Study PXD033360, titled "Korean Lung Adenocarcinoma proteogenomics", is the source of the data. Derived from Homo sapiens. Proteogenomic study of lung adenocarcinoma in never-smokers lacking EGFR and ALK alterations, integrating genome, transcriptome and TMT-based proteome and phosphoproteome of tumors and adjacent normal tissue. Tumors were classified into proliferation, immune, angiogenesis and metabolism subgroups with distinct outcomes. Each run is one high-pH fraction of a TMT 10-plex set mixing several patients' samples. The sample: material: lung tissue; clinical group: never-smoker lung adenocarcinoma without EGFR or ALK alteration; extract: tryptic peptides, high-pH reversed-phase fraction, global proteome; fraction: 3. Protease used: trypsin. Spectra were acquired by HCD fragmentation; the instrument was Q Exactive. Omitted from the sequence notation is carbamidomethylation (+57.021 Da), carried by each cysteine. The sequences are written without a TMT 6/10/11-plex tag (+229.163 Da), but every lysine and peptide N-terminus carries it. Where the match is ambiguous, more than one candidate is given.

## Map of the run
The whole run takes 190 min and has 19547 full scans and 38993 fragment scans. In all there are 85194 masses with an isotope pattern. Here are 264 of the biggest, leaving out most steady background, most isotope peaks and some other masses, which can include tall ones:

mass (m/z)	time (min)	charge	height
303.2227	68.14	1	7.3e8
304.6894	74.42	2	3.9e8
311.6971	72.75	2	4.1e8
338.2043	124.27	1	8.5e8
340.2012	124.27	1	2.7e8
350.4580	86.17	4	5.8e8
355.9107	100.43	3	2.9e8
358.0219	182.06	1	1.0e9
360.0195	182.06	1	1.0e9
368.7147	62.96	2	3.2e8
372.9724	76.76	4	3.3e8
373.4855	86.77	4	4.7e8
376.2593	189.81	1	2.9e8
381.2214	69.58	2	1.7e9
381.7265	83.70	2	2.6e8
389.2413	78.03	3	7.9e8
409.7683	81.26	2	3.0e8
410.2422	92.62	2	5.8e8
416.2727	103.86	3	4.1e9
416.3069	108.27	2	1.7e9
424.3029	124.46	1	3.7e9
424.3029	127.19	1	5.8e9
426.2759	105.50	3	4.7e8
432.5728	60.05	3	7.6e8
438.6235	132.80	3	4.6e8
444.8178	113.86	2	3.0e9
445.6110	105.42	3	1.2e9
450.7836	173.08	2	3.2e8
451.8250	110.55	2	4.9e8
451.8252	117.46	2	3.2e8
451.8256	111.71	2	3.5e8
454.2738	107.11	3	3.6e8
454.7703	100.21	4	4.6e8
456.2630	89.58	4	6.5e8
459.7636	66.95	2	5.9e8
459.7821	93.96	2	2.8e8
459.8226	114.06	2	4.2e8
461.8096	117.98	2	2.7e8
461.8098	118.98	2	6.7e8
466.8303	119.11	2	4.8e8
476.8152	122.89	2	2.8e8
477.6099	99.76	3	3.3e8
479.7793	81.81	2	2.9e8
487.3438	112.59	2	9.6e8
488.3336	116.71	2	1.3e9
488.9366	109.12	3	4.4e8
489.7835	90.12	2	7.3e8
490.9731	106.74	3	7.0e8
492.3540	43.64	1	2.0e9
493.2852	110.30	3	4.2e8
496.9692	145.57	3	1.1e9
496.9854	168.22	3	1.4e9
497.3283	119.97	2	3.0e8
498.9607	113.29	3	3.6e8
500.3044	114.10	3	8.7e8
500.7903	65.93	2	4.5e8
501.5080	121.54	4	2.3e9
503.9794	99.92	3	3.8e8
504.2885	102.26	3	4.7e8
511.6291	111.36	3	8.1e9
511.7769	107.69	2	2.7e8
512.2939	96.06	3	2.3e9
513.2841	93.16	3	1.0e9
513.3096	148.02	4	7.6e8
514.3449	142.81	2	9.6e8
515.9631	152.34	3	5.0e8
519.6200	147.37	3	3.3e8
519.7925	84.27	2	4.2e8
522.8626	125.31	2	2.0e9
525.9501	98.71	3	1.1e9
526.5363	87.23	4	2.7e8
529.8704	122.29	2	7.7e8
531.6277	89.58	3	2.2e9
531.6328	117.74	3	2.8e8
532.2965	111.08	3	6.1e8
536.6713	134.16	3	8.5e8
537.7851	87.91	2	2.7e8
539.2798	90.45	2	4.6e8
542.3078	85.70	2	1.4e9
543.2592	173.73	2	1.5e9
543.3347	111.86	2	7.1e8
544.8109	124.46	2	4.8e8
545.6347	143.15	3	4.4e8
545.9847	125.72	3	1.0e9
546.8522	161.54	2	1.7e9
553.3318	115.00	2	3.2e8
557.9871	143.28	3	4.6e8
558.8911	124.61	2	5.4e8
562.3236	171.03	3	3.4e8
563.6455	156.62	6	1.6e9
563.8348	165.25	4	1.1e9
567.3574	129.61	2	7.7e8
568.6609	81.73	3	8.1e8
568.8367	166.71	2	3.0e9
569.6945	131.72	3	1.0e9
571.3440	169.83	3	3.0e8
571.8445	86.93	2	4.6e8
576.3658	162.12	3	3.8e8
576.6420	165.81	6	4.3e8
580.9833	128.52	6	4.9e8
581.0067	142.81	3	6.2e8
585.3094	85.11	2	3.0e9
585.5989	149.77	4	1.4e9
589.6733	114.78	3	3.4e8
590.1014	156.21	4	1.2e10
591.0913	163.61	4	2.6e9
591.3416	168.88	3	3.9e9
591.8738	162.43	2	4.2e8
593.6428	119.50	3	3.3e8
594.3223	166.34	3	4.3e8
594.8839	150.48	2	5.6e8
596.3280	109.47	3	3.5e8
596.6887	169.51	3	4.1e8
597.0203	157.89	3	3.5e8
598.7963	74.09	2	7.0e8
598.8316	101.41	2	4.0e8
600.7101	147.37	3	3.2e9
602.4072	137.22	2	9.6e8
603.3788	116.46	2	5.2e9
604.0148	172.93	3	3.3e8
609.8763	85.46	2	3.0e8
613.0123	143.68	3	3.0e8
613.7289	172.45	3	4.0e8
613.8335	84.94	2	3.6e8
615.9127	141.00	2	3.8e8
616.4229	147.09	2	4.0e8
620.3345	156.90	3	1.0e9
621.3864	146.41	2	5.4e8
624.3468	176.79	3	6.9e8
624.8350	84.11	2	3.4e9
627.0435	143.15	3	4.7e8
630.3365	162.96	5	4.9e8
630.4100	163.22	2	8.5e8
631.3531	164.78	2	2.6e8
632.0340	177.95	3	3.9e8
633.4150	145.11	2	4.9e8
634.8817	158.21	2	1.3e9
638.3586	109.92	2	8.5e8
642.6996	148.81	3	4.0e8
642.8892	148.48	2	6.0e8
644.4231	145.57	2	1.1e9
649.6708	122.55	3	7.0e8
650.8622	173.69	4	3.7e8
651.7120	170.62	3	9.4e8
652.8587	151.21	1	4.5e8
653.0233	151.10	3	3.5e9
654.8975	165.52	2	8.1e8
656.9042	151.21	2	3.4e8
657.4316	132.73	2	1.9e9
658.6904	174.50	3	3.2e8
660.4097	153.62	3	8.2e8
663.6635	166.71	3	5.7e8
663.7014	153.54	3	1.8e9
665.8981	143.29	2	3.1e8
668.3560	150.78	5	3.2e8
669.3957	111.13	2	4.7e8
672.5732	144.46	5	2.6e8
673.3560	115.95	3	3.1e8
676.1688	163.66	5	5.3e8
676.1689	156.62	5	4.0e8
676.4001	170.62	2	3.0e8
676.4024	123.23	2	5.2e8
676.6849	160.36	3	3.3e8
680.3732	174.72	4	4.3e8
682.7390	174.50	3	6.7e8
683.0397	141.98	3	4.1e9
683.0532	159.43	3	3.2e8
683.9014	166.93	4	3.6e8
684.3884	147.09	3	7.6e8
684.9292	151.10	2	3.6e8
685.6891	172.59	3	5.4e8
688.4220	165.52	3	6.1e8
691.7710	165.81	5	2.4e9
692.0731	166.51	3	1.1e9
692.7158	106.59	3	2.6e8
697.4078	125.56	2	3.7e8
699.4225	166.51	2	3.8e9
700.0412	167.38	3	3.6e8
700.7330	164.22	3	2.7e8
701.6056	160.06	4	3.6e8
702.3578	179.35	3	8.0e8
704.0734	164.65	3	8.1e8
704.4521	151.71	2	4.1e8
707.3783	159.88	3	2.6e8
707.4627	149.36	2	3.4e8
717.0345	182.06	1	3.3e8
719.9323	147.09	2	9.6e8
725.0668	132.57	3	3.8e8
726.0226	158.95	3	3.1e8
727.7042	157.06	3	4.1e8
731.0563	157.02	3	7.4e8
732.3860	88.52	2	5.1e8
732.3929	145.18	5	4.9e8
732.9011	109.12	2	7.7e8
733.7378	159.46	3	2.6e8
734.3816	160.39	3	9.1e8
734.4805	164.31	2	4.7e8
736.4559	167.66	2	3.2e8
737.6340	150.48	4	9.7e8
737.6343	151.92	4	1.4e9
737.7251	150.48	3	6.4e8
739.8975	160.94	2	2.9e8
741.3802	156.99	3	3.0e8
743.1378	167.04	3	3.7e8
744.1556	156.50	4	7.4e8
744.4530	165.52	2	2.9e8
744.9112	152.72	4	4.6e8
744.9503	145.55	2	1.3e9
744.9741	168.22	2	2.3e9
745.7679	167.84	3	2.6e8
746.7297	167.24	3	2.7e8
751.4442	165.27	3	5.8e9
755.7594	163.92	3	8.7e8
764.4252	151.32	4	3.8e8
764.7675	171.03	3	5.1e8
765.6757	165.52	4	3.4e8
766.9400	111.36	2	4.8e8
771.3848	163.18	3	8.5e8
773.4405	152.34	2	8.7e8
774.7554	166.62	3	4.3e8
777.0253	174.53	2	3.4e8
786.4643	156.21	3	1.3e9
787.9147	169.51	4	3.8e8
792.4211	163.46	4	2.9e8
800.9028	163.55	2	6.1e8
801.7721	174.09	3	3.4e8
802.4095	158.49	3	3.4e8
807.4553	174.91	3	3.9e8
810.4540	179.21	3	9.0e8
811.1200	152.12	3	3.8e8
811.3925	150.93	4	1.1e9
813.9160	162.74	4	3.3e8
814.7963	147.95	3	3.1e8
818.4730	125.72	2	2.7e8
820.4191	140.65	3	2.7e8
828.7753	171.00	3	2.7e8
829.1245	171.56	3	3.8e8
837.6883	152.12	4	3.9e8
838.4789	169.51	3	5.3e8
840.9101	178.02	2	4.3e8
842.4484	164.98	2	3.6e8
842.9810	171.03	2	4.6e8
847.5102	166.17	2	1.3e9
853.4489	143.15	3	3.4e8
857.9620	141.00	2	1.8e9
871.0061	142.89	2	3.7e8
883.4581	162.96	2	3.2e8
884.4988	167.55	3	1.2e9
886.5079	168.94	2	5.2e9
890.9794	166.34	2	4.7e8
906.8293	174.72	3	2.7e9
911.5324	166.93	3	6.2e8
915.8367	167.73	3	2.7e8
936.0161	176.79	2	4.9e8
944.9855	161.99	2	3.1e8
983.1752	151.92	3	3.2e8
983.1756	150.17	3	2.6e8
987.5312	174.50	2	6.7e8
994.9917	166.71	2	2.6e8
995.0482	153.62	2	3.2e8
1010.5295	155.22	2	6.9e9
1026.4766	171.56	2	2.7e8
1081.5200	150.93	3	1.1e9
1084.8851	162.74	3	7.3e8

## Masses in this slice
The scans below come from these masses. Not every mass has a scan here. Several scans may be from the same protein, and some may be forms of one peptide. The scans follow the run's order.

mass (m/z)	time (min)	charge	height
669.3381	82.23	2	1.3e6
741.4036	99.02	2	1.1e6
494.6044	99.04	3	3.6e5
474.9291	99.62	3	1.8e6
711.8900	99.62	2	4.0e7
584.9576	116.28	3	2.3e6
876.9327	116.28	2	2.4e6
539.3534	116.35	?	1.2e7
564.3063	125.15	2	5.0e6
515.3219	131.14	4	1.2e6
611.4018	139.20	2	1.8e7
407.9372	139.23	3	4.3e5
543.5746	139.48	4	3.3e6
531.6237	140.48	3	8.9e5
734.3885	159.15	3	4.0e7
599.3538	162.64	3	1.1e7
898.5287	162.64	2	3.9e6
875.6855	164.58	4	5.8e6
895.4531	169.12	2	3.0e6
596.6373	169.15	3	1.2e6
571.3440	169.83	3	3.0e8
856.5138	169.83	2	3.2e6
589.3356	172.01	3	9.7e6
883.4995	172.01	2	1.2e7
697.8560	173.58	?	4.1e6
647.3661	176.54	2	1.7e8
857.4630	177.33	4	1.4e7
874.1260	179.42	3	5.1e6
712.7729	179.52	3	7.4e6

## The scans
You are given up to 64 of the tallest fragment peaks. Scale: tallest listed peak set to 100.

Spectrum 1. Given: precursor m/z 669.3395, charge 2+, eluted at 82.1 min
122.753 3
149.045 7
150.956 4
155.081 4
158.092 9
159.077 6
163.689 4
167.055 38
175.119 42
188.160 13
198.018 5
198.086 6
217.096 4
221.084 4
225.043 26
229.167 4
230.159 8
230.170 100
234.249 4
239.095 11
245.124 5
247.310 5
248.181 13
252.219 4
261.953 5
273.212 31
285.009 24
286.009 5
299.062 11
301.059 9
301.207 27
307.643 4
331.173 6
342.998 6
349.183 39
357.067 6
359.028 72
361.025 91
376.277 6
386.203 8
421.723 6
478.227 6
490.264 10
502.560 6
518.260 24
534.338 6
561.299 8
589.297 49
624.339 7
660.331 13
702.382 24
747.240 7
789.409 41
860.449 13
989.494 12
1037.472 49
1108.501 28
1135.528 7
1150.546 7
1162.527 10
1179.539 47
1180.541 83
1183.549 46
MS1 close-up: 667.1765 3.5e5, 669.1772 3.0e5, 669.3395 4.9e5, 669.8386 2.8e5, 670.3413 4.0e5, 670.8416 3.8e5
Best candidate: AGCALSAESSR
Est. probability: 99%
Not ruled out: none in contention
From: Dedicator of cytokinesis protein 6 (DOCK6, Q96HP0)
Assigned peaks:
ion	m/z
y1-NH3+	158.092
y1+	175.119
tag ion	230.170
y2-NH3+	245.124
a1+	273.212
b1+	301.207
y3-H2O+	331.173
y3+	349.183
y4+	478.227
a3+	490.264
b3+	518.260
a4+	561.299
b4+	589.297
prec-H2O++	660.331
b5+	702.382
b6+	789.409
b7+	860.449
b8+	989.494
y10+	1037.472

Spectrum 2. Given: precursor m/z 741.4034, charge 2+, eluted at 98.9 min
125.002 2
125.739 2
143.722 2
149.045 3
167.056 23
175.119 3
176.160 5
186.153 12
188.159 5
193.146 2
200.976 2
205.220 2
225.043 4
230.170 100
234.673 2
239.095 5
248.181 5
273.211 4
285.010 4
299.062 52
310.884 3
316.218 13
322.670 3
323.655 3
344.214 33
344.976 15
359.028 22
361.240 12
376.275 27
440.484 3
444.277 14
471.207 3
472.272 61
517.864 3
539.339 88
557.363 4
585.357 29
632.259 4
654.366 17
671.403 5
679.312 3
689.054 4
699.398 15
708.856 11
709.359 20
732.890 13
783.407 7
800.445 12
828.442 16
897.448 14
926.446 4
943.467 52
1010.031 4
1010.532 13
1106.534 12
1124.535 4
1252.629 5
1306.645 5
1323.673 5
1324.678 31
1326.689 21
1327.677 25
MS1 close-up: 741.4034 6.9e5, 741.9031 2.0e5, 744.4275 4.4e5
Best candidate: NQLNEDYK
Est. probability: 99%
Not ruled out: none in contention
From: Ubiquitin carboxyl-terminal hydrolase 48 (USP48, Q86UV5)
Assigned peaks:
ion	m/z
tag ion	230.170
a1+	316.218
b1+	344.214
y1+	376.275
a2+	444.277
b2+	472.272
y2+	539.339
a3+	557.363
b3+	585.357
y3+	654.366
a4+	671.403
b4+	699.398
prec-NH3++	732.890
y4+	783.407
a5+	800.445
b5+	828.442
y5+	897.448
b6-NH3+	926.446
b6+	943.467
y6+	1010.532
b7+	1106.534

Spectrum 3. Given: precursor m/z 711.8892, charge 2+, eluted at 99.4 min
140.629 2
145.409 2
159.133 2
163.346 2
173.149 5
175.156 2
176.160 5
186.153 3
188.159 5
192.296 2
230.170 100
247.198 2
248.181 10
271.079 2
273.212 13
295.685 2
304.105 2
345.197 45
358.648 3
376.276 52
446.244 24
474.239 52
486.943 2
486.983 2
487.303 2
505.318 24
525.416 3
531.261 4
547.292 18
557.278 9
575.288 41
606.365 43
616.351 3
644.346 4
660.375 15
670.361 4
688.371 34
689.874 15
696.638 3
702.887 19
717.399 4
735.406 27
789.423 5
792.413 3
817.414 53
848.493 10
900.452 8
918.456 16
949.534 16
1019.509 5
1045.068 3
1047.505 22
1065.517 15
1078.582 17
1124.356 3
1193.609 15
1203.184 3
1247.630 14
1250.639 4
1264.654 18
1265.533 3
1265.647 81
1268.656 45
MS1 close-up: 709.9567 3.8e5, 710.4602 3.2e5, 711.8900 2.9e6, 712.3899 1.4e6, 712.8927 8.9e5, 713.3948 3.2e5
Best candidate: DETLETEK
Est. probability: 99%
Not ruled out: none in contention
From: Alpha-centractin (ACTR1A, P61163)
Assigned peaks:
ion	m/z
tag ion	230.170
b1+	345.197
y1+	376.276
a2+	446.244
b2+	474.239
y2-H2O+	487.303
y2+	505.318
a3+	547.292
b3-H2O+	557.278
b3+	575.288
y3+	606.365
a4+	660.375
b4-H2O+	670.361
b4+	688.371
prec-H2O++	702.887
y4-H2O+	717.399
y4+	735.406
a5+	789.423
b5+	817.414
y5+	848.493
b6-H2O+	900.452
b6+	918.456
y6+	949.534
a7+	1019.509
b7+	1047.505
y7+	1078.582

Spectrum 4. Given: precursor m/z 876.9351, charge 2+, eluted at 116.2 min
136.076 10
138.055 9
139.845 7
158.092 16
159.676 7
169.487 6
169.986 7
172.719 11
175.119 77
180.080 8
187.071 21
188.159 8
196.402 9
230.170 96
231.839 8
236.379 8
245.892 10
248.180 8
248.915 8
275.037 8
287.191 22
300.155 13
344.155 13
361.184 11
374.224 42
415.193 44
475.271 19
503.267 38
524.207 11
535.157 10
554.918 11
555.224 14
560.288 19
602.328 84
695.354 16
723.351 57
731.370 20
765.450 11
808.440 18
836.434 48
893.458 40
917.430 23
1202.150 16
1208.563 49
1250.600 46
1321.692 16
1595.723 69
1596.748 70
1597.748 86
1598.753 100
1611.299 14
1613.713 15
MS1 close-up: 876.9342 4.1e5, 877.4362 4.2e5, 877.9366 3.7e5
Best candidate: GSEGYLGEEGIAGER
Est. probability: 99%
Not ruled out: none in contention
From: Collagen alpha-6(VI) chain (COL6A6, A6NMZ7)
Assigned peaks:
ion	m/z
immonium Y	136.076
y1-NH3+	158.092
y1+	175.119
internal-EG	187.071
tag ion	230.170
b1+	287.191
internal-LGE	300.155
y3-NH3+	344.155
y3+	361.184
b2+	374.224
y4-NH3+	415.193
a3+	475.271
b3+	503.267
b4+	560.288
y6+	602.328
a5+	695.354
b5+	723.351
y7+	731.370
a6+	808.440
b6+	836.434
b7+	893.458
y9+	917.430
b10+	1208.563
y12+	1250.600

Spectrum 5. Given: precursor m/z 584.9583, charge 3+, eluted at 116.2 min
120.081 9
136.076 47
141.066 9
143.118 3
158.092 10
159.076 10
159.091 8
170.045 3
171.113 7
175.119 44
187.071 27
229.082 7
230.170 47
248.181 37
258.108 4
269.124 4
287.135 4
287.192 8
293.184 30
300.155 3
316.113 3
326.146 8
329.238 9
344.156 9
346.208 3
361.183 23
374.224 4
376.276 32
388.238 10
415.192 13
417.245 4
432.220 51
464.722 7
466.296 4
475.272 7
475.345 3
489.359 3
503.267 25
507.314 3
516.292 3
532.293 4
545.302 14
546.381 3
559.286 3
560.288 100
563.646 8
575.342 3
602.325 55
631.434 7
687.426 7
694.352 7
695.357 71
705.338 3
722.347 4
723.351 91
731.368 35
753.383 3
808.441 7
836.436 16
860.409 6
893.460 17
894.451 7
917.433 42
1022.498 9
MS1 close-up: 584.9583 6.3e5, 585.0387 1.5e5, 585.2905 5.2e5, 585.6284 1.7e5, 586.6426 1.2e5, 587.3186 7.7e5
The same neutral mass as scan 4, at another charge and at about the same time. Recurring here: scan 4's b5+, b6+, b7+, y1+, y3+, y6+, y7+ and y9+.
Best candidate: GSEGYLGEEGIAGER
Est. probability: 99%
Not ruled out: none in contention
From: Collagen alpha-6(VI) chain (COL6A6, A6NMZ7)
Assigned peaks:
ion	m/z
immonium Y	136.076
internal-LG-CO	143.118
y1-NH3+	158.092
internal-EG-CO	159.076
internal-LG	171.113
y1+	175.119
internal-EG	187.071
tag ion	230.170
internal-AGE	258.108
y2-NH3+	287.135
b1+	287.192
internal-LGE	300.155
internal-GEE	316.113
y3-NH3+	344.156
y3+	361.183
b2+	374.224
y4-NH3+	415.192
y4+	432.220
a3+	475.272
b3+	503.267
a4+	532.293
y5+	545.302
b4+	560.288
y6+	602.325
a5+	695.357
b5-H2O+	705.338
b5+	723.351
y7+	731.368
a6+	808.441
b6+	836.436
y8+	860.409
b7+	893.460
y9+	917.433
b8+	1022.498

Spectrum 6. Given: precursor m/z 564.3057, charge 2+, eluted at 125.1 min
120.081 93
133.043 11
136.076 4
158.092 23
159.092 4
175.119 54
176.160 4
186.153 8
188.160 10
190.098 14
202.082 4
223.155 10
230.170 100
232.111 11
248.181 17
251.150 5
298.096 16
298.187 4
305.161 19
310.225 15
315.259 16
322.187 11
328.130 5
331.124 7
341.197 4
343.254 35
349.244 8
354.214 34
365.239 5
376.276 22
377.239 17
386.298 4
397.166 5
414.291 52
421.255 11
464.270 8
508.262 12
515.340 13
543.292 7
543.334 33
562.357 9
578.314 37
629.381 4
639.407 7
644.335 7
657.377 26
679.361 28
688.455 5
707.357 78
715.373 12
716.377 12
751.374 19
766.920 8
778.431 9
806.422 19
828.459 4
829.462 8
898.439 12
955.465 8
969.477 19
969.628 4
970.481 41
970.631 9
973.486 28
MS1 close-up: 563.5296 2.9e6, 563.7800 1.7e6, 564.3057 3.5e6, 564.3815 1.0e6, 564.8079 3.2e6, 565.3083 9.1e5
Best candidate: FSNEVFR
Est. probability: 99%
Not ruled out: none in contention
From: Sterile alpha motif domain-containing protein 9 (SAMD9, Q5K651) (or a close relative)
Assigned peaks:
ion	m/z
immonium F	120.081
y1-NH3+	158.092
y1+	175.119
tag ion	230.170
y2-NH3+	305.161
y2+	322.187
internal-SNE	331.124
a1+	349.244
b1+	377.239
y3+	421.255
b2+	464.270
b3+	578.314
a4+	679.361
b4+	707.357
y6+	751.374
a5+	778.431
b5+	806.422

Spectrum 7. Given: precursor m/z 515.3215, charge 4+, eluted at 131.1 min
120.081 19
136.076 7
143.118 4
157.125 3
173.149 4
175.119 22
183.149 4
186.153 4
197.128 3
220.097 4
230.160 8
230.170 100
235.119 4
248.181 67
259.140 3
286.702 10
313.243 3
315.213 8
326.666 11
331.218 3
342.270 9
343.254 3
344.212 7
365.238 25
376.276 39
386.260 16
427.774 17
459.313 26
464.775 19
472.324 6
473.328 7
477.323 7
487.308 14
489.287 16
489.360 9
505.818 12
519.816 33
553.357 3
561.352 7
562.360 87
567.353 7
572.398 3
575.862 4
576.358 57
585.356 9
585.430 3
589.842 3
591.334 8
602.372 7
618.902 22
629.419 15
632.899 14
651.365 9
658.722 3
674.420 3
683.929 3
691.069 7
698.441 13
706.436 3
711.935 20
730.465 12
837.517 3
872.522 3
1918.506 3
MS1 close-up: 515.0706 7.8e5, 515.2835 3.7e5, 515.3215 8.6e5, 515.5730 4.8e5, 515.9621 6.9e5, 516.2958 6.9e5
Best candidate: NLQLRPSLITGIM[Oxidation]K
Est. probability: 90%
Not ruled out: none in contention
From: Glutathione S-transferase kappa 1 (GSTK1, Q9Y2Q3)
Assigned peaks:
ion	m/z
tag ion	230.170
b1+	344.212
y1+	376.276
b5++	427.774
y2-CH4SO+	459.313
b7++	519.816
y3-CH4SO+	572.398
b8++	576.358
b3+	585.356
y4-CH4SO+	629.419
b9++	632.899
b10-H2O++	674.420
b4+	698.441
b11++	711.935
y5-CH4SO+	730.465
b5-NH3+	837.517

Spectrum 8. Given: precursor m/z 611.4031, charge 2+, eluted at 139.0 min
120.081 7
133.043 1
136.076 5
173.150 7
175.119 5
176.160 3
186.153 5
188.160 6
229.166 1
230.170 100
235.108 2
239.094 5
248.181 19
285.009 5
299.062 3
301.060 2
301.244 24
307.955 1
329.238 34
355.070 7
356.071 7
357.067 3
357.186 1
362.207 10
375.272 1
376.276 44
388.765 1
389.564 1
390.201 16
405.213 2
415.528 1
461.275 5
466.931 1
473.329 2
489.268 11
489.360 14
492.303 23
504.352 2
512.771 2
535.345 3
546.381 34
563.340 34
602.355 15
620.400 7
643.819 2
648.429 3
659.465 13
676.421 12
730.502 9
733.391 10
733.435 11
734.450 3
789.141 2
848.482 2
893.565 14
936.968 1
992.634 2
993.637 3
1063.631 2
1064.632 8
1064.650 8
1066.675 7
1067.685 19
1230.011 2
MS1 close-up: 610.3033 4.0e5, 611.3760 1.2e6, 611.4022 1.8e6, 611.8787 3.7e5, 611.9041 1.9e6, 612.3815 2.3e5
Best candidate: VYAIGIK
Est. probability: 99%
Not ruled out: none in contention
From: Collagen alpha-6(VI) chain (COL6A6, A6NMZ7)
Assigned peaks:
ion	m/z
immonium Y	136.076
tag ion	230.170
internal-YA	235.108
a1+	301.244
b1+	329.238
y1+	376.276
internal-YAIG	405.213
y2+	489.360
b2+	492.303
a3+	535.345
y3+	546.381
b3+	563.340
a4+	648.429
y4+	659.465
b4+	676.421
y5+	730.502
y6+	893.565

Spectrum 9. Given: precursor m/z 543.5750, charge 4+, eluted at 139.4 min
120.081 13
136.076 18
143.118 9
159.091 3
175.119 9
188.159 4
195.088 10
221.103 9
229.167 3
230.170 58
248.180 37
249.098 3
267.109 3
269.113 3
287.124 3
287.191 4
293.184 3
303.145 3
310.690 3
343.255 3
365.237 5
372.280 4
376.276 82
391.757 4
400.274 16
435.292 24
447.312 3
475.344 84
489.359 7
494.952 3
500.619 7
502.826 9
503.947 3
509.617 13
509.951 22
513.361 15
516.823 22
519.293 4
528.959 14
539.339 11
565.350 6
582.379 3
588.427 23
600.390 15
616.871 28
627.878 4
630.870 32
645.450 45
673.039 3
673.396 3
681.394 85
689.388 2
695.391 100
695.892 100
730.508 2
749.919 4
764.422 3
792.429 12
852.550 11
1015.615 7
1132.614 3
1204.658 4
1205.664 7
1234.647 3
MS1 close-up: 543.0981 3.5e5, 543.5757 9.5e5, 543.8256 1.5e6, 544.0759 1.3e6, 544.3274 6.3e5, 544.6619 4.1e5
Best candidate: GLLSIRYPMEHGIVK
Est. probability: 99%
Not ruled out: none in contention
From: Alpha-centractin (ACTR1A, P61163)
Assigned peaks:
ion	m/z
immonium Y	136.076
internal-HG	195.088
tag ion	230.170
internal-EH-H2O	249.098
internal-EH	267.109
b1+	287.191
a2+	372.280
y1+	376.276
y5++	391.757
b2+	400.274
b6++	435.292
y2+	475.344
b11+++	509.617
b11+++ iso1	509.951
b3+	513.361
b7++	516.823
b8++	565.350
b4-H2O+	582.379
y3+	588.427
b4+	600.390
b9++	630.870
y4+	645.450
b10++	695.391
b10++ iso1	695.892
b12++	792.429
b6-NH3+	852.550
b7-NH3+	1015.615

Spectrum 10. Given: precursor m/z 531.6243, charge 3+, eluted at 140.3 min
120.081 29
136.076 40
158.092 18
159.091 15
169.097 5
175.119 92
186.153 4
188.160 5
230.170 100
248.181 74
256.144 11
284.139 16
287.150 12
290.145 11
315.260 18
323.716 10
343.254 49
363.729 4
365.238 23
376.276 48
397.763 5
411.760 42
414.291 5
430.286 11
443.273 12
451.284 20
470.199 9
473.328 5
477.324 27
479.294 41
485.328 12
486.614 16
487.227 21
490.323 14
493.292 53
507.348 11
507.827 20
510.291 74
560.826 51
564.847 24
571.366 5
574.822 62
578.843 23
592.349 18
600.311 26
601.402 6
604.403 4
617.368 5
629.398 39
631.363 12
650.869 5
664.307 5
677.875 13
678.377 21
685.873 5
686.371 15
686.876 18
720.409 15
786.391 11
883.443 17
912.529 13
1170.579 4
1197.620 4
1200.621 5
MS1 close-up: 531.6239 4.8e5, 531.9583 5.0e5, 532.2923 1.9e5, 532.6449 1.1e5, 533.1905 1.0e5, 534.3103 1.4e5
Best candidate: LFRPWLNM[Oxidation]DR
Est. probability: 99%
Not ruled out: none in contention
From: Branched-chain-amino-acid aminotransferase, mitochondrial (BCAT2, O15382)
Assigned peaks:
ion	m/z
immonium F	120.081
y1-NH3+	158.092
immonium W	159.091
y1+	175.119
tag ion	230.170
y2+	290.145
a1+	315.260
b3++	323.716
b1+	343.254
b4-NH3++	363.729
y4-CH4SO+	487.227
b2+	490.323
prec-CH4SO+++	510.291
b7++	578.843
y5-CH4SO+	600.311
b3-NH3+	629.398
y5+	664.307
y6-CH4SO+	786.391
y7-CH4SO+	883.443
b5-NH3+	912.529

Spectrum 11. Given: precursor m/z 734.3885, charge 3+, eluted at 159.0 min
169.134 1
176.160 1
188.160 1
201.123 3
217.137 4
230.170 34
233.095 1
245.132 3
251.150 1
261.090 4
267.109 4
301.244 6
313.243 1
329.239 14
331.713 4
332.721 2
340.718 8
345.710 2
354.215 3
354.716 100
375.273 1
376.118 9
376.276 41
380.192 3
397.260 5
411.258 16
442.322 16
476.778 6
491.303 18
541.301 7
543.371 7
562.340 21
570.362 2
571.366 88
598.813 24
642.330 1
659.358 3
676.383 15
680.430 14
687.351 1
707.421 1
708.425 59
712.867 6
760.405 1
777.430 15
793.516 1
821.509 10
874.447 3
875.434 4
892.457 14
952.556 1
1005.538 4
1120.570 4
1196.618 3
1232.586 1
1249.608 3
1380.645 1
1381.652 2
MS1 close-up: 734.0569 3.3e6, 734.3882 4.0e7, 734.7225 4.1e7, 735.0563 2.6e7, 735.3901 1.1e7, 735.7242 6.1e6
Best candidate: VIEHIMEDLDTNADK
Est. probability: 99%
Not ruled out: none in contention
From: Protein S100-A9 (S100A9, P06702)
Assigned peaks:
ion	m/z
internal-IM-CO	217.137
tag ion	230.170
internal-ME-CO	233.095
internal-IM	245.132
internal-HI	251.150
internal-ME	261.090
internal-EH	267.109
a1+	301.244
b1+	329.239
b4-H2O++	345.710
b4++	354.716
internal-MED	376.118
y1+	376.276
internal-IEH	380.192
b5++	411.258
b2+	442.322
b6++	476.778
y2+	491.303
b7++	541.301
a3+	543.371
y3+	562.340
b3+	571.366
b8++	598.813
y4-NH3+	659.358
y4+	676.383
a4+	680.430
b4+	708.425
b10++	712.867
y5-NH3+	760.405
y5+	777.430
a5+	793.516
b5+	821.509
y6-H2O+	874.447
y6-NH3+	875.434
y6+	892.457
b6+	952.556
y7+	1005.538
y8+	1120.570
b8+	1196.618
y9-NH3+	1232.586
y9+	1249.608
y10+	1380.645

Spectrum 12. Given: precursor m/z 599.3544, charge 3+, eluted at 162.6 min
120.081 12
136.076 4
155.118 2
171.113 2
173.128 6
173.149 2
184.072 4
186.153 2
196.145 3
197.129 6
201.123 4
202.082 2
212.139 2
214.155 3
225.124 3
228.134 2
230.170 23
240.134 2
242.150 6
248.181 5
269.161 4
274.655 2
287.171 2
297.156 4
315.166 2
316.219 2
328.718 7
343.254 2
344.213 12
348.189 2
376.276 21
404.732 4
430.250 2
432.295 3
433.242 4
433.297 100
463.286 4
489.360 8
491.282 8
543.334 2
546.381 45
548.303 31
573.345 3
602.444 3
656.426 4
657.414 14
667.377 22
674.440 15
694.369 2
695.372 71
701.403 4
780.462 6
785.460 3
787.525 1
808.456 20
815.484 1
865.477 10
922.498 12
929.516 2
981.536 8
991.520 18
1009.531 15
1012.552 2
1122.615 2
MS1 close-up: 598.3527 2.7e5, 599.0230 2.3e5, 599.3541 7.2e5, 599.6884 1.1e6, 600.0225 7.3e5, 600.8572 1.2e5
Best candidate: NFGFIGGSLQIGK
Est. probability: 99%
Not ruled out: none in contention
From: Collagen alpha-6(VI) chain (COL6A6, A6NMZ7)
Assigned peaks:
ion	m/z
immonium F	120.081
internal-IG	171.113
internal-SL-CO	173.128
internal-GGS-H2O	184.072
internal-SL	201.123
internal-GGS	202.082
internal-LQ-CO	214.155
internal-IGG	228.134
tag ion	230.170
internal-LQ	242.150
internal-IGGS	315.166
a1+	316.219
b1+	344.213
y1+	376.276
y2+	433.297
a2+	463.286
b2+	491.282
y3+	546.381
b3+	548.303
y4-H2O+	656.426
y4-NH3+	657.414
a4+	667.377
y4+	674.440
b4+	695.372
a5+	780.462
y5+	787.525
b5+	808.456
b6+	865.477
b7+	922.498
a8+	981.536
b8-H2O+	991.520
b8+	1009.531
b9+	1122.615

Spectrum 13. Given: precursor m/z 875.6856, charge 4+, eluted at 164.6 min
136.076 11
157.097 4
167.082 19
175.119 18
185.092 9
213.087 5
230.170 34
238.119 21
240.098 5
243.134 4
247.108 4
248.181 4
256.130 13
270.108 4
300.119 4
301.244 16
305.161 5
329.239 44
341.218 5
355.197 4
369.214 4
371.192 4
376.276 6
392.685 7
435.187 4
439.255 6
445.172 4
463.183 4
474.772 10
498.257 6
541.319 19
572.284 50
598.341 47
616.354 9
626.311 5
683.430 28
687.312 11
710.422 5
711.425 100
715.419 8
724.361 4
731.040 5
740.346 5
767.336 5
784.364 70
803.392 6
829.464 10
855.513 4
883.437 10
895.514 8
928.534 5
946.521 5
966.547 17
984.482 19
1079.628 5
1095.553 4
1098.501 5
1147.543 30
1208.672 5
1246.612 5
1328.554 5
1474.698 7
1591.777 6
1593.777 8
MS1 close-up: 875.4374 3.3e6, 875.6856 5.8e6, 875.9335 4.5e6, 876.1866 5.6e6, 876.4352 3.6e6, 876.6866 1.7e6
Best candidate: VPDGLPSALEQLYM[Oxidation]EHNNVYTVPDSYFR
Est. probability: 99%
Not ruled out: none in contention
From: Fibromodulin (FMOD, Q06828)
Assigned peaks:
ion	m/z
immonium Y	136.076
internal-PS-CO	157.097
internal-PS-H2O	167.082
y1+	175.119
internal-PS	185.092
internal-PD	213.087
tag ion	230.170
internal-PSA-H2O	238.119
internal-LE	243.134
internal-PSA	256.130
internal-PDG	270.108
internal-PDS	300.119
a1+	301.244
y2-NH3+	305.161
b1+	329.239
internal-GLPS	355.197
internal-LPSA	369.214
internal-LEQ	371.192
y6++	392.685
internal-PDSY	463.183
internal-PSALE	498.257
b3+	541.319
y4+	572.284
b4+	598.341
internal-PSALEQ	626.311
a5+	683.430
y5+	687.312
b5+	711.425
y6-NH3+	767.336
y6+	784.364
y7+	883.437
b7+	895.514
b8+	966.547
y8+	984.482
b9+	1079.628
y9+	1147.543
b10+	1208.672
y10+	1246.612
y12+	1474.698

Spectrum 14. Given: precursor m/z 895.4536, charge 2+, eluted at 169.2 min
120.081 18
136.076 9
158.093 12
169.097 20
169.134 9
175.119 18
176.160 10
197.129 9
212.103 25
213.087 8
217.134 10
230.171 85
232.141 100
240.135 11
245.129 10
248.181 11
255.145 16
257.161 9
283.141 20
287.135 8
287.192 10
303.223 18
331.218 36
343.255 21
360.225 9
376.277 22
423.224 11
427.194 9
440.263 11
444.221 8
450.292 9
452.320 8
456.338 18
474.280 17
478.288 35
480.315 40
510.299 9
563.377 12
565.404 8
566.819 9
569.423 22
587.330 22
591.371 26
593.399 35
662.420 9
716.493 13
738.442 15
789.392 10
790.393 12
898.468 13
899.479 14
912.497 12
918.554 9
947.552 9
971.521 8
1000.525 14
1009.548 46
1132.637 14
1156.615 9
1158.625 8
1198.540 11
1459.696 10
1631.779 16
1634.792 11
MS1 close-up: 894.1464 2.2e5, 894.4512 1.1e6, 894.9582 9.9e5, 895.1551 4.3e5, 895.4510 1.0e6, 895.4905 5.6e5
Best candidate: TFLFCTPFTPDGR via the M+2 peak
Est. probability: 99%
Not ruled out: none in contention
From: Dedicator of cytokinesis protein 6 (DOCK6, Q96HP0)
Assigned peaks:
ion	m/z
immonium F	120.081
y1-NH3+	158.093
y1+	175.119
tag ion	230.171
y2+	232.141
a1+	303.223
b1+	331.218
y4-NH3+	427.194
y4+	444.221
a2+	450.292
b2+	478.288
a3+	563.377
b3+	591.371
b4+	738.442
y7+	789.392
y7+ iso1	790.393
b5+	898.468
b5+ iso1	899.479

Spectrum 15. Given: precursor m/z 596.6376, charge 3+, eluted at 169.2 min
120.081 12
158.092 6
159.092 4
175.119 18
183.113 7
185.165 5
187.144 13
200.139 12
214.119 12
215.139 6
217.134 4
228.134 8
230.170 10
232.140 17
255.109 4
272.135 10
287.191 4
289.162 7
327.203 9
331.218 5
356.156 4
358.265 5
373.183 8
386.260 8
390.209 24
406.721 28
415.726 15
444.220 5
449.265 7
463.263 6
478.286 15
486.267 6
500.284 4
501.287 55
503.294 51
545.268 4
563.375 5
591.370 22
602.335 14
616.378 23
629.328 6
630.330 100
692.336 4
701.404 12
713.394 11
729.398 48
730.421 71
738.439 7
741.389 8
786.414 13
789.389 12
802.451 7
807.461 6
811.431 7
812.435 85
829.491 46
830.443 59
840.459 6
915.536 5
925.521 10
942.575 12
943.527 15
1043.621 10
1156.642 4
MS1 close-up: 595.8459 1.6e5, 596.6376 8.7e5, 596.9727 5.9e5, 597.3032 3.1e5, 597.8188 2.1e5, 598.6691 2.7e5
Best candidate: TFLFCTPFTPDGR
Est. probability: 90%
Not ruled out: none in contention
From: Dedicator of cytokinesis protein 6 (DOCK6, Q96HP0)
Assigned peaks:
ion	m/z
immonium F	120.081
y1-NH3+	158.092
y1+	175.119
tag ion	230.170
y2+	232.140
b1+	331.218
y4+	444.220
b2+	478.286
y5+	545.268
a3+	563.375
b3+	591.370
y6+	692.336
b4+	738.439
y7+	789.389

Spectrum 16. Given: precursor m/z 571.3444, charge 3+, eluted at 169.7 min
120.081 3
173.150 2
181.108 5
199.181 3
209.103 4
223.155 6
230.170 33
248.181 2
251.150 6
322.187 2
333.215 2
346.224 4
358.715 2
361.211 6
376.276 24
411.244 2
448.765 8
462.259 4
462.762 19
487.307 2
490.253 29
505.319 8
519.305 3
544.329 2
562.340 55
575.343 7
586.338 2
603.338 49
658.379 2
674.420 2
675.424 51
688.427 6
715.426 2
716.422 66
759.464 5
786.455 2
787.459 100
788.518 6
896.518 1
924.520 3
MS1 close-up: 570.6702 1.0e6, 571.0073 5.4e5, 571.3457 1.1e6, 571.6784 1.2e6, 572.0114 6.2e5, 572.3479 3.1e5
Best candidate: MELLAHLLGEK
Est. probability: 99%
Not ruled out: none in contention
From: Glutathione S-transferase kappa 1 (GSTK1, Q9Y2Q3)
Assigned peaks:
ion	m/z
internal-AH-CO	181.108
internal-AH	209.103
internal-HL-CO	223.155
tag ion	230.170
internal-HL	251.150
internal-LAH	322.187
a1+	333.215
b1+	361.211
y1+	376.276
a2+	462.259
b6++	462.762
y2-H2O+	487.307
b2+	490.253
y2+	505.319
b7++	519.305
y3-H2O+	544.329
y3+	562.340
a3+	575.343
b3+	603.338
y4+	675.424
a4+	688.427
b4+	716.422
a5+	759.464
b5+	787.459
a6+	896.518
b6+	924.520

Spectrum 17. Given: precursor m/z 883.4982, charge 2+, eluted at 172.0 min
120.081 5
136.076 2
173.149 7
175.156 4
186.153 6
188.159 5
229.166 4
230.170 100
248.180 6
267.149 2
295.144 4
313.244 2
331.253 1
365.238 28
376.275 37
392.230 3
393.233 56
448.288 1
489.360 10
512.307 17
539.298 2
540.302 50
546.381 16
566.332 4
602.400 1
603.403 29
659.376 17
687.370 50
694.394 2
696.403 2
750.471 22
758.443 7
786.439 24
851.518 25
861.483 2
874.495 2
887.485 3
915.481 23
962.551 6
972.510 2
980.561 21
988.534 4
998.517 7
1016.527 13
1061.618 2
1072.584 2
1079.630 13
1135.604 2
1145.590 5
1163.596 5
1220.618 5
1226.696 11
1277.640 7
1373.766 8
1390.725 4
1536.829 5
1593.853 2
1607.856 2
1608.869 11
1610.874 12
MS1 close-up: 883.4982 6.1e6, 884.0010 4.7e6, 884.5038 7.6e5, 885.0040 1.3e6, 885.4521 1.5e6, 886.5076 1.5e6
Best candidate: YFFVETFGGLK
Est. probability: 99%
Not ruled out: none in contention
From: Collagen alpha-6(VI) chain (COL6A6, A6NMZ7)
Assigned peaks:
ion	m/z
immonium F	120.081
immonium Y	136.076
tag ion	230.170
internal-FF-CO	267.149
internal-FF	295.144
a1+	365.238
y1+	376.275
b1+	393.233
y2+	489.360
a2+	512.307
b2+	540.302
y3+	546.381
y4+	603.403
a3+	659.376
b3+	687.370
y5+	750.471
a4+	758.443
b4+	786.439
y6+	851.518
prec-H2O++	874.495
a5+	887.485
b5+	915.481
y7-H2O+	962.551
y7+	980.561
a6+	988.534
b6-H2O+	998.517
b6+	1016.527
y8-H2O+	1061.618
y8+	1079.630
a7+	1135.604
b7-H2O+	1145.590
b7+	1163.596
b8+	1220.618
y9+	1226.696
b9+	1277.640
y10+	1373.766
b10+	1390.725

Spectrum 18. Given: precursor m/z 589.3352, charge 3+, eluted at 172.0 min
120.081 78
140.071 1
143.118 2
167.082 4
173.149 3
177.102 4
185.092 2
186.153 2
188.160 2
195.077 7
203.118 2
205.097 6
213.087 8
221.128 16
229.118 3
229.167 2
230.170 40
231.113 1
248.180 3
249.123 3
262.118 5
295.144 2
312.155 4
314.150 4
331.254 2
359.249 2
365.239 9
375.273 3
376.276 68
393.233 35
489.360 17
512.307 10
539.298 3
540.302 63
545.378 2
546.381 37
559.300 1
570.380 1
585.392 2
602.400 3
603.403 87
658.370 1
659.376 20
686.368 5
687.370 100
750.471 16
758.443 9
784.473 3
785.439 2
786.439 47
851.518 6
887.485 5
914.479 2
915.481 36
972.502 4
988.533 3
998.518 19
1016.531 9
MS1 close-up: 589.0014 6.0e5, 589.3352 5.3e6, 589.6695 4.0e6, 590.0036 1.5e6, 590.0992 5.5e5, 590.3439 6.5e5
The same neutral mass as scan 17, in a different charge state and at about the same time. Shared peaks include that scan's b5+, b6+, y1+, y2+, y3+, y4+, y5+ and y6+.
Best candidate: YFFVETFGGLK
Est. probability: 99%
Not ruled out: none in contention
From: Collagen alpha-6(VI) chain (COL6A6, A6NMZ7)
Assigned peaks:
ion	m/z
immonium F	120.081
internal-FG-CO	177.102
internal-FG	205.097
internal-TF-CO	221.128
internal-VE	229.118
tag ion	230.170
internal-TF-H2O	231.113
internal-TF	249.123
internal-FGG	262.118
internal-FF	295.144
y1-NH3+	359.249
a1+	365.239
y1+	376.276
b1+	393.233
y2+	489.360
a2+	512.307
b2+	540.302
y3+	546.381
y4-H2O+	585.392
y4+	603.403
a3+	659.376
b3+	687.370
y5+	750.471
a4+	758.443
b4+	786.439
y6+	851.518
a5+	887.485
b5+	915.481
a6+	988.533
b6-H2O+	998.518
b6+	1016.531

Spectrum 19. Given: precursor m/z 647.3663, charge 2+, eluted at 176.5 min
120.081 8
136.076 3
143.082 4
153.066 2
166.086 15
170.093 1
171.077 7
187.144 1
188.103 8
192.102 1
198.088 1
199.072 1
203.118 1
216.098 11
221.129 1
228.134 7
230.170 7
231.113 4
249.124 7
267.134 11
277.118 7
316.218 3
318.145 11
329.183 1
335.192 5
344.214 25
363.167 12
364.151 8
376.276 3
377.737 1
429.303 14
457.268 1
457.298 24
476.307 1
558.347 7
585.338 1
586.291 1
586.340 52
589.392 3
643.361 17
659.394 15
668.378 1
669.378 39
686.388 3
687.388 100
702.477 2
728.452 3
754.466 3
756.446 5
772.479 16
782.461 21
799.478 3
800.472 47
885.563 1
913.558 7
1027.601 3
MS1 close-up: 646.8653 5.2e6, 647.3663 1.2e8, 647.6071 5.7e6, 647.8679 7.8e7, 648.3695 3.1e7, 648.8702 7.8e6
Best candidate: NIETIINTF
Est. probability: 99%
Not ruled out: none in contention
From: Protein S100-A9 (S100A9, P06702)
Assigned peaks:
ion	m/z
immonium F	120.081
y1+	166.086
internal-NT-CO	188.103
internal-NT-H2O	198.088
internal-NT	216.098
internal-IN	228.134
tag ion	230.170
y2-H2O+	249.124
y2+	267.134
a1+	316.218
internal-INT	329.183
b1+	344.214
y3-H2O+	363.167
y3-NH3+	364.151
a2+	429.303
internal-IETI	457.268
b2+	457.298
a3+	558.347
b3+	586.340
a4+	659.394
b4-H2O+	669.378
b4+	687.388
a5+	772.479
b5-H2O+	782.461
b5+	800.472
a6+	885.563
b6+	913.558
b7+	1027.601

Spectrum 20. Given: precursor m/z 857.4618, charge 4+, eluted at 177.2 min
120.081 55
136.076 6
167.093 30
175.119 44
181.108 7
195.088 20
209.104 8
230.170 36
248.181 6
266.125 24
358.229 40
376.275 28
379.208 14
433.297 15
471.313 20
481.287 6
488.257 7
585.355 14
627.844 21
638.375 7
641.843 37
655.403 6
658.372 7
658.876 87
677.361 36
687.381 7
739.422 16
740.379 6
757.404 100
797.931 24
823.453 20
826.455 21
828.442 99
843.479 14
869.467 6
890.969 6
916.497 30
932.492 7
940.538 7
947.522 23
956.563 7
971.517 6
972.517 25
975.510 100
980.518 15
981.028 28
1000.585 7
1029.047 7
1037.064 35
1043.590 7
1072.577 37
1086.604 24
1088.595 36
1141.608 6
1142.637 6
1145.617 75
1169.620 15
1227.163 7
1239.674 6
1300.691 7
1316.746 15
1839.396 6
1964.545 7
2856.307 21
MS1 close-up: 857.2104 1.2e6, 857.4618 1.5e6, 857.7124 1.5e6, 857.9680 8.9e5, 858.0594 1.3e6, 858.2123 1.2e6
Best candidate: QLNGDAFIGHALQWTLDNVFLSTPNLRR via the M+1 peak
Est. probability: 99%
Not ruled out: none in contention
From: Collagen alpha-6(VI) chain (COL6A6, A6NMZ7)
Assigned peaks:
ion	m/z
immonium F	120.081
internal-GH-CO	167.093
y1+	175.119
internal-HA-CO	181.108
internal-GH	195.088
internal-HA	209.104
tag ion	230.170
internal-GHA	266.125
b1+	358.229
internal-IGHA	379.208
b2+	471.313
internal-PNLR	481.287
b3+	585.355
y5-NH3+	638.375
b10++	641.843
y5+	655.403
y11++	658.876
b11++	677.361
y6-NH3+	739.422
b5-NH3+	740.379
b5+	757.404
b13++	797.931
y14++	823.453
y7-NH3+	826.455
b6+	828.442
y7+	843.479
b14++	890.969
y15++	916.497
b15-H2O++	932.492
y8+	956.563
y16-H2O++	971.517
b7+	975.510
y16++	980.518
y16++ iso1	981.028
y17++	1037.064
y18++	1072.577
y9-NH3+	1086.604
b8+	1088.595
b9+	1145.617
y20++	1169.620
y11+	1316.746

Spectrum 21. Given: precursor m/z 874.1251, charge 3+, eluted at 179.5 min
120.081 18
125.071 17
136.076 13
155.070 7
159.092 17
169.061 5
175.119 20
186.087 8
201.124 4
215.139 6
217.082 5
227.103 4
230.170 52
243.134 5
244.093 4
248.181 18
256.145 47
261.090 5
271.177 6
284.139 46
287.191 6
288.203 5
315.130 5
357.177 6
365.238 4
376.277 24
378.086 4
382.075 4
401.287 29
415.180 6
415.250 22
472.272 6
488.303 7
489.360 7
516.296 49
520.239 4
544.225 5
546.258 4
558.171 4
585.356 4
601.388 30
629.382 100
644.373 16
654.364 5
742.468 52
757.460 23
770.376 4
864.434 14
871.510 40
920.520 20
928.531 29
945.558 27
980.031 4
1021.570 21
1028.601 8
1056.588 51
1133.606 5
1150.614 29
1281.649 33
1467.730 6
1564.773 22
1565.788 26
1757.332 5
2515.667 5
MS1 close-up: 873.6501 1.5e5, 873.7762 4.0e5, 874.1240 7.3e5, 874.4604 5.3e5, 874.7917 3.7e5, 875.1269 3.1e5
Best candidate: GQTLLEGQPWMETYLQDILR
Est. probability: 99%
Not ruled out: none in contention
From: Collagen alpha-6(VI) chain (COL6A6, A6NMZ7)
Assigned peaks:
ion	m/z
immonium Y	136.076
immonium W	159.092
y1+	175.119
internal-GQ	186.087
internal-TL	215.139
tag ion	230.170
internal-LE	243.134
internal-QD	244.093
internal-PW-CO	256.145
internal-ME	261.090
y2-NH3+	271.177
internal-PW	284.139
b1+	287.191
y2+	288.203
internal-EGQ	315.130
internal-LQD	357.177
y3+	401.287
internal-PWM	415.180
b2+	415.250
a3+	488.303
b3+	516.296
internal-YLQD	520.239
internal-PWME	544.225
a4+	601.388
b4+	629.382
y5+	644.373
b5+	742.468
y6+	757.460
b6+	871.510
y7+	920.520
b7+	928.531
y8+	1021.570
a8+	1028.601
b8+	1056.588
y9+	1150.614
y10+	1281.649
y11+	1467.730
y12+	1564.773
y12+ iso1	1565.788

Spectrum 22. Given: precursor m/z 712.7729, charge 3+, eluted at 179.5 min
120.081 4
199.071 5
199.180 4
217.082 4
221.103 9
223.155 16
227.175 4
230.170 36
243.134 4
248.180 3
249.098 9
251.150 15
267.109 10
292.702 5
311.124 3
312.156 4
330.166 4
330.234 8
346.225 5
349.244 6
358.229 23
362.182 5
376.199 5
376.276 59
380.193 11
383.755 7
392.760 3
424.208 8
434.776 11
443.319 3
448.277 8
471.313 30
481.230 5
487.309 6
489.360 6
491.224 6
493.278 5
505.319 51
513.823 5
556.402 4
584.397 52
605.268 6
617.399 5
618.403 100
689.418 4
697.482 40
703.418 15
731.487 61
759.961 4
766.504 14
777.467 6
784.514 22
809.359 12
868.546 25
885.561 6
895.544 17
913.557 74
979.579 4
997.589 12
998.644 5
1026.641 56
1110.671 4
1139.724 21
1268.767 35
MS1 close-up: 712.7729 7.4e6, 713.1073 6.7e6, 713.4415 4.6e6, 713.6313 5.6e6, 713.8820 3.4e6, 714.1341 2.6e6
Best candidate: QLLLSELLEHLLEK
Est. probability: 99%
Not ruled out: none in contention
From: Caspase-2 (CASP2, P42575)
Assigned peaks:
ion	m/z
internal-SE-H2O	199.071
internal-LL-CO	199.180
internal-SE	217.082
internal-HL-CO	223.155
internal-LL	227.175
tag ion	230.170
internal-EL	243.134
internal-EH-H2O	249.098
internal-HL	251.150
internal-EH	267.109
internal-LSE-H2O	312.156
internal-LSE	330.166
a1+	330.234
b1+	358.229
internal-LEH-H2O	362.182
y1+	376.276
internal-LEH	380.193
y5++	434.776
a2+	443.319
b2+	471.313
y2-H2O+	487.309
internal-LLEH	493.278
y2+	505.319
a3+	556.402
b3+	584.397
y3+	618.403
b4+	697.482
b10++	703.418
y4+	731.487
b11++	759.961
b5-H2O+	766.504
b5+	784.514
y5+	868.546
a6+	885.561
b6-H2O+	895.544
b6+	913.557
y6-H2O+	979.579
y6+	997.589
a7+	998.644
b7+	1026.641
y7+	1110.671
b8+	1139.724
b9+	1268.767

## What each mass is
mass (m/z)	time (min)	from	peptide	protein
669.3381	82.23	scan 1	AGCALSAESSR	DOCK6
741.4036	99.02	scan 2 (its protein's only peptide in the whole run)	NQLNEDYK	USP48 (rests on one peptide)
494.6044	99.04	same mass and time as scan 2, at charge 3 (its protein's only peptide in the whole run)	NQLNEDYK	USP48 (rests on one peptide)
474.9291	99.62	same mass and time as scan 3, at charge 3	DETLETEK	ACTR1A
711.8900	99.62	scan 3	DETLETEK	ACTR1A
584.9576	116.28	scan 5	GSEGYLGEEGIAGER	COL6A6
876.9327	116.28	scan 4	GSEGYLGEEGIAGER	COL6A6
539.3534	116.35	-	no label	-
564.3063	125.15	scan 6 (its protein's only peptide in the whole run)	FSNEVFR	SAMD9 (or a close relative) (rests on one peptide)
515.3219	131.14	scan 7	NLQLRPSLITGIM[Oxidation]K	GSTK1
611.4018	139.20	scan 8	VYAIGIK	COL6A6
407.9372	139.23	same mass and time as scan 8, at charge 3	VYAIGIK	COL6A6
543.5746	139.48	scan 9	GLLSIRYPMEHGIVK	ACTR1A
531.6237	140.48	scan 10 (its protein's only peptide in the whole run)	LFRPWLNM[Oxidation]DR	BCAT2 (rests on one peptide)
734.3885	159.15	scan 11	VIEHIMEDLDTNADK	S100A9
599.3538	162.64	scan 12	NFGFIGGSLQIGK	COL6A6
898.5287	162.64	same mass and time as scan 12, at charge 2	NFGFIGGSLQIGK	COL6A6
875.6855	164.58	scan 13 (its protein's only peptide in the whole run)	VPDGLPSALEQLYM[Oxidation]EHNNVYTVPDSYFR	FMOD (rests on one peptide)
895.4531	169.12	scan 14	TFLFCTPFTPDGR via the M+2 peak	DOCK6
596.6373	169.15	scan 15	TFLFCTPFTPDGR	DOCK6
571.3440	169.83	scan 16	MELLAHLLGEK	GSTK1
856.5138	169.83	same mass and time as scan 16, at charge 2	MELLAHLLGEK	GSTK1
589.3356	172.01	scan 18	YFFVETFGGLK	COL6A6
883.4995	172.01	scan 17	YFFVETFGGLK	COL6A6
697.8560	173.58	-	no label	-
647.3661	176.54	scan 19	NIETIINTF	S100A9
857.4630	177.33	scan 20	QLNGDAFIGHALQWTLDNVFLSTPNLRR via the M+1 peak	COL6A6
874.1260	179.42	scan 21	GQTLLEGQPWMETYLQDILR	COL6A6
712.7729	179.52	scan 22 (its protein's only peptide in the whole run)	QLLLSELLEHLLEK	CASP2 (rests on one peptide)

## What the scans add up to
- Scans 1, 14 and 15: 2 peptides of Dedicator of cytokinesis protein 6 (DOCK6, Q96HP0). These scans cover residues 1241-1251 and 1849-1861 of its 2047 residues.
- Scans 3 and 9: 2 peptides of Alpha-centractin (ACTR1A, P61163). These scans cover residues 67-81 and 231-238 of its 376 residues.
- Scans 4, 5, 8, 12, 17, 18, 20 and 21: 6 peptides of Collagen alpha-6(VI) chain (COL6A6, A6NMZ7). These scans cover residues 97-109, 567-573, 966-976, 1200-1219, 1413-1427 and 2054-2081 of its 2263 residues.
- Scans 7 and 16: 2 peptides of Glutathione S-transferase kappa 1 (GSTK1, Q9Y2Q3). These scans cover residues 36-49 and 203-213 of its 226 residues.
- Scans 11 and 19: 2 peptides of Protein S100-A9 (S100A9, P06702). These scans cover residues 11-19 and 58-72 of its 114 residues.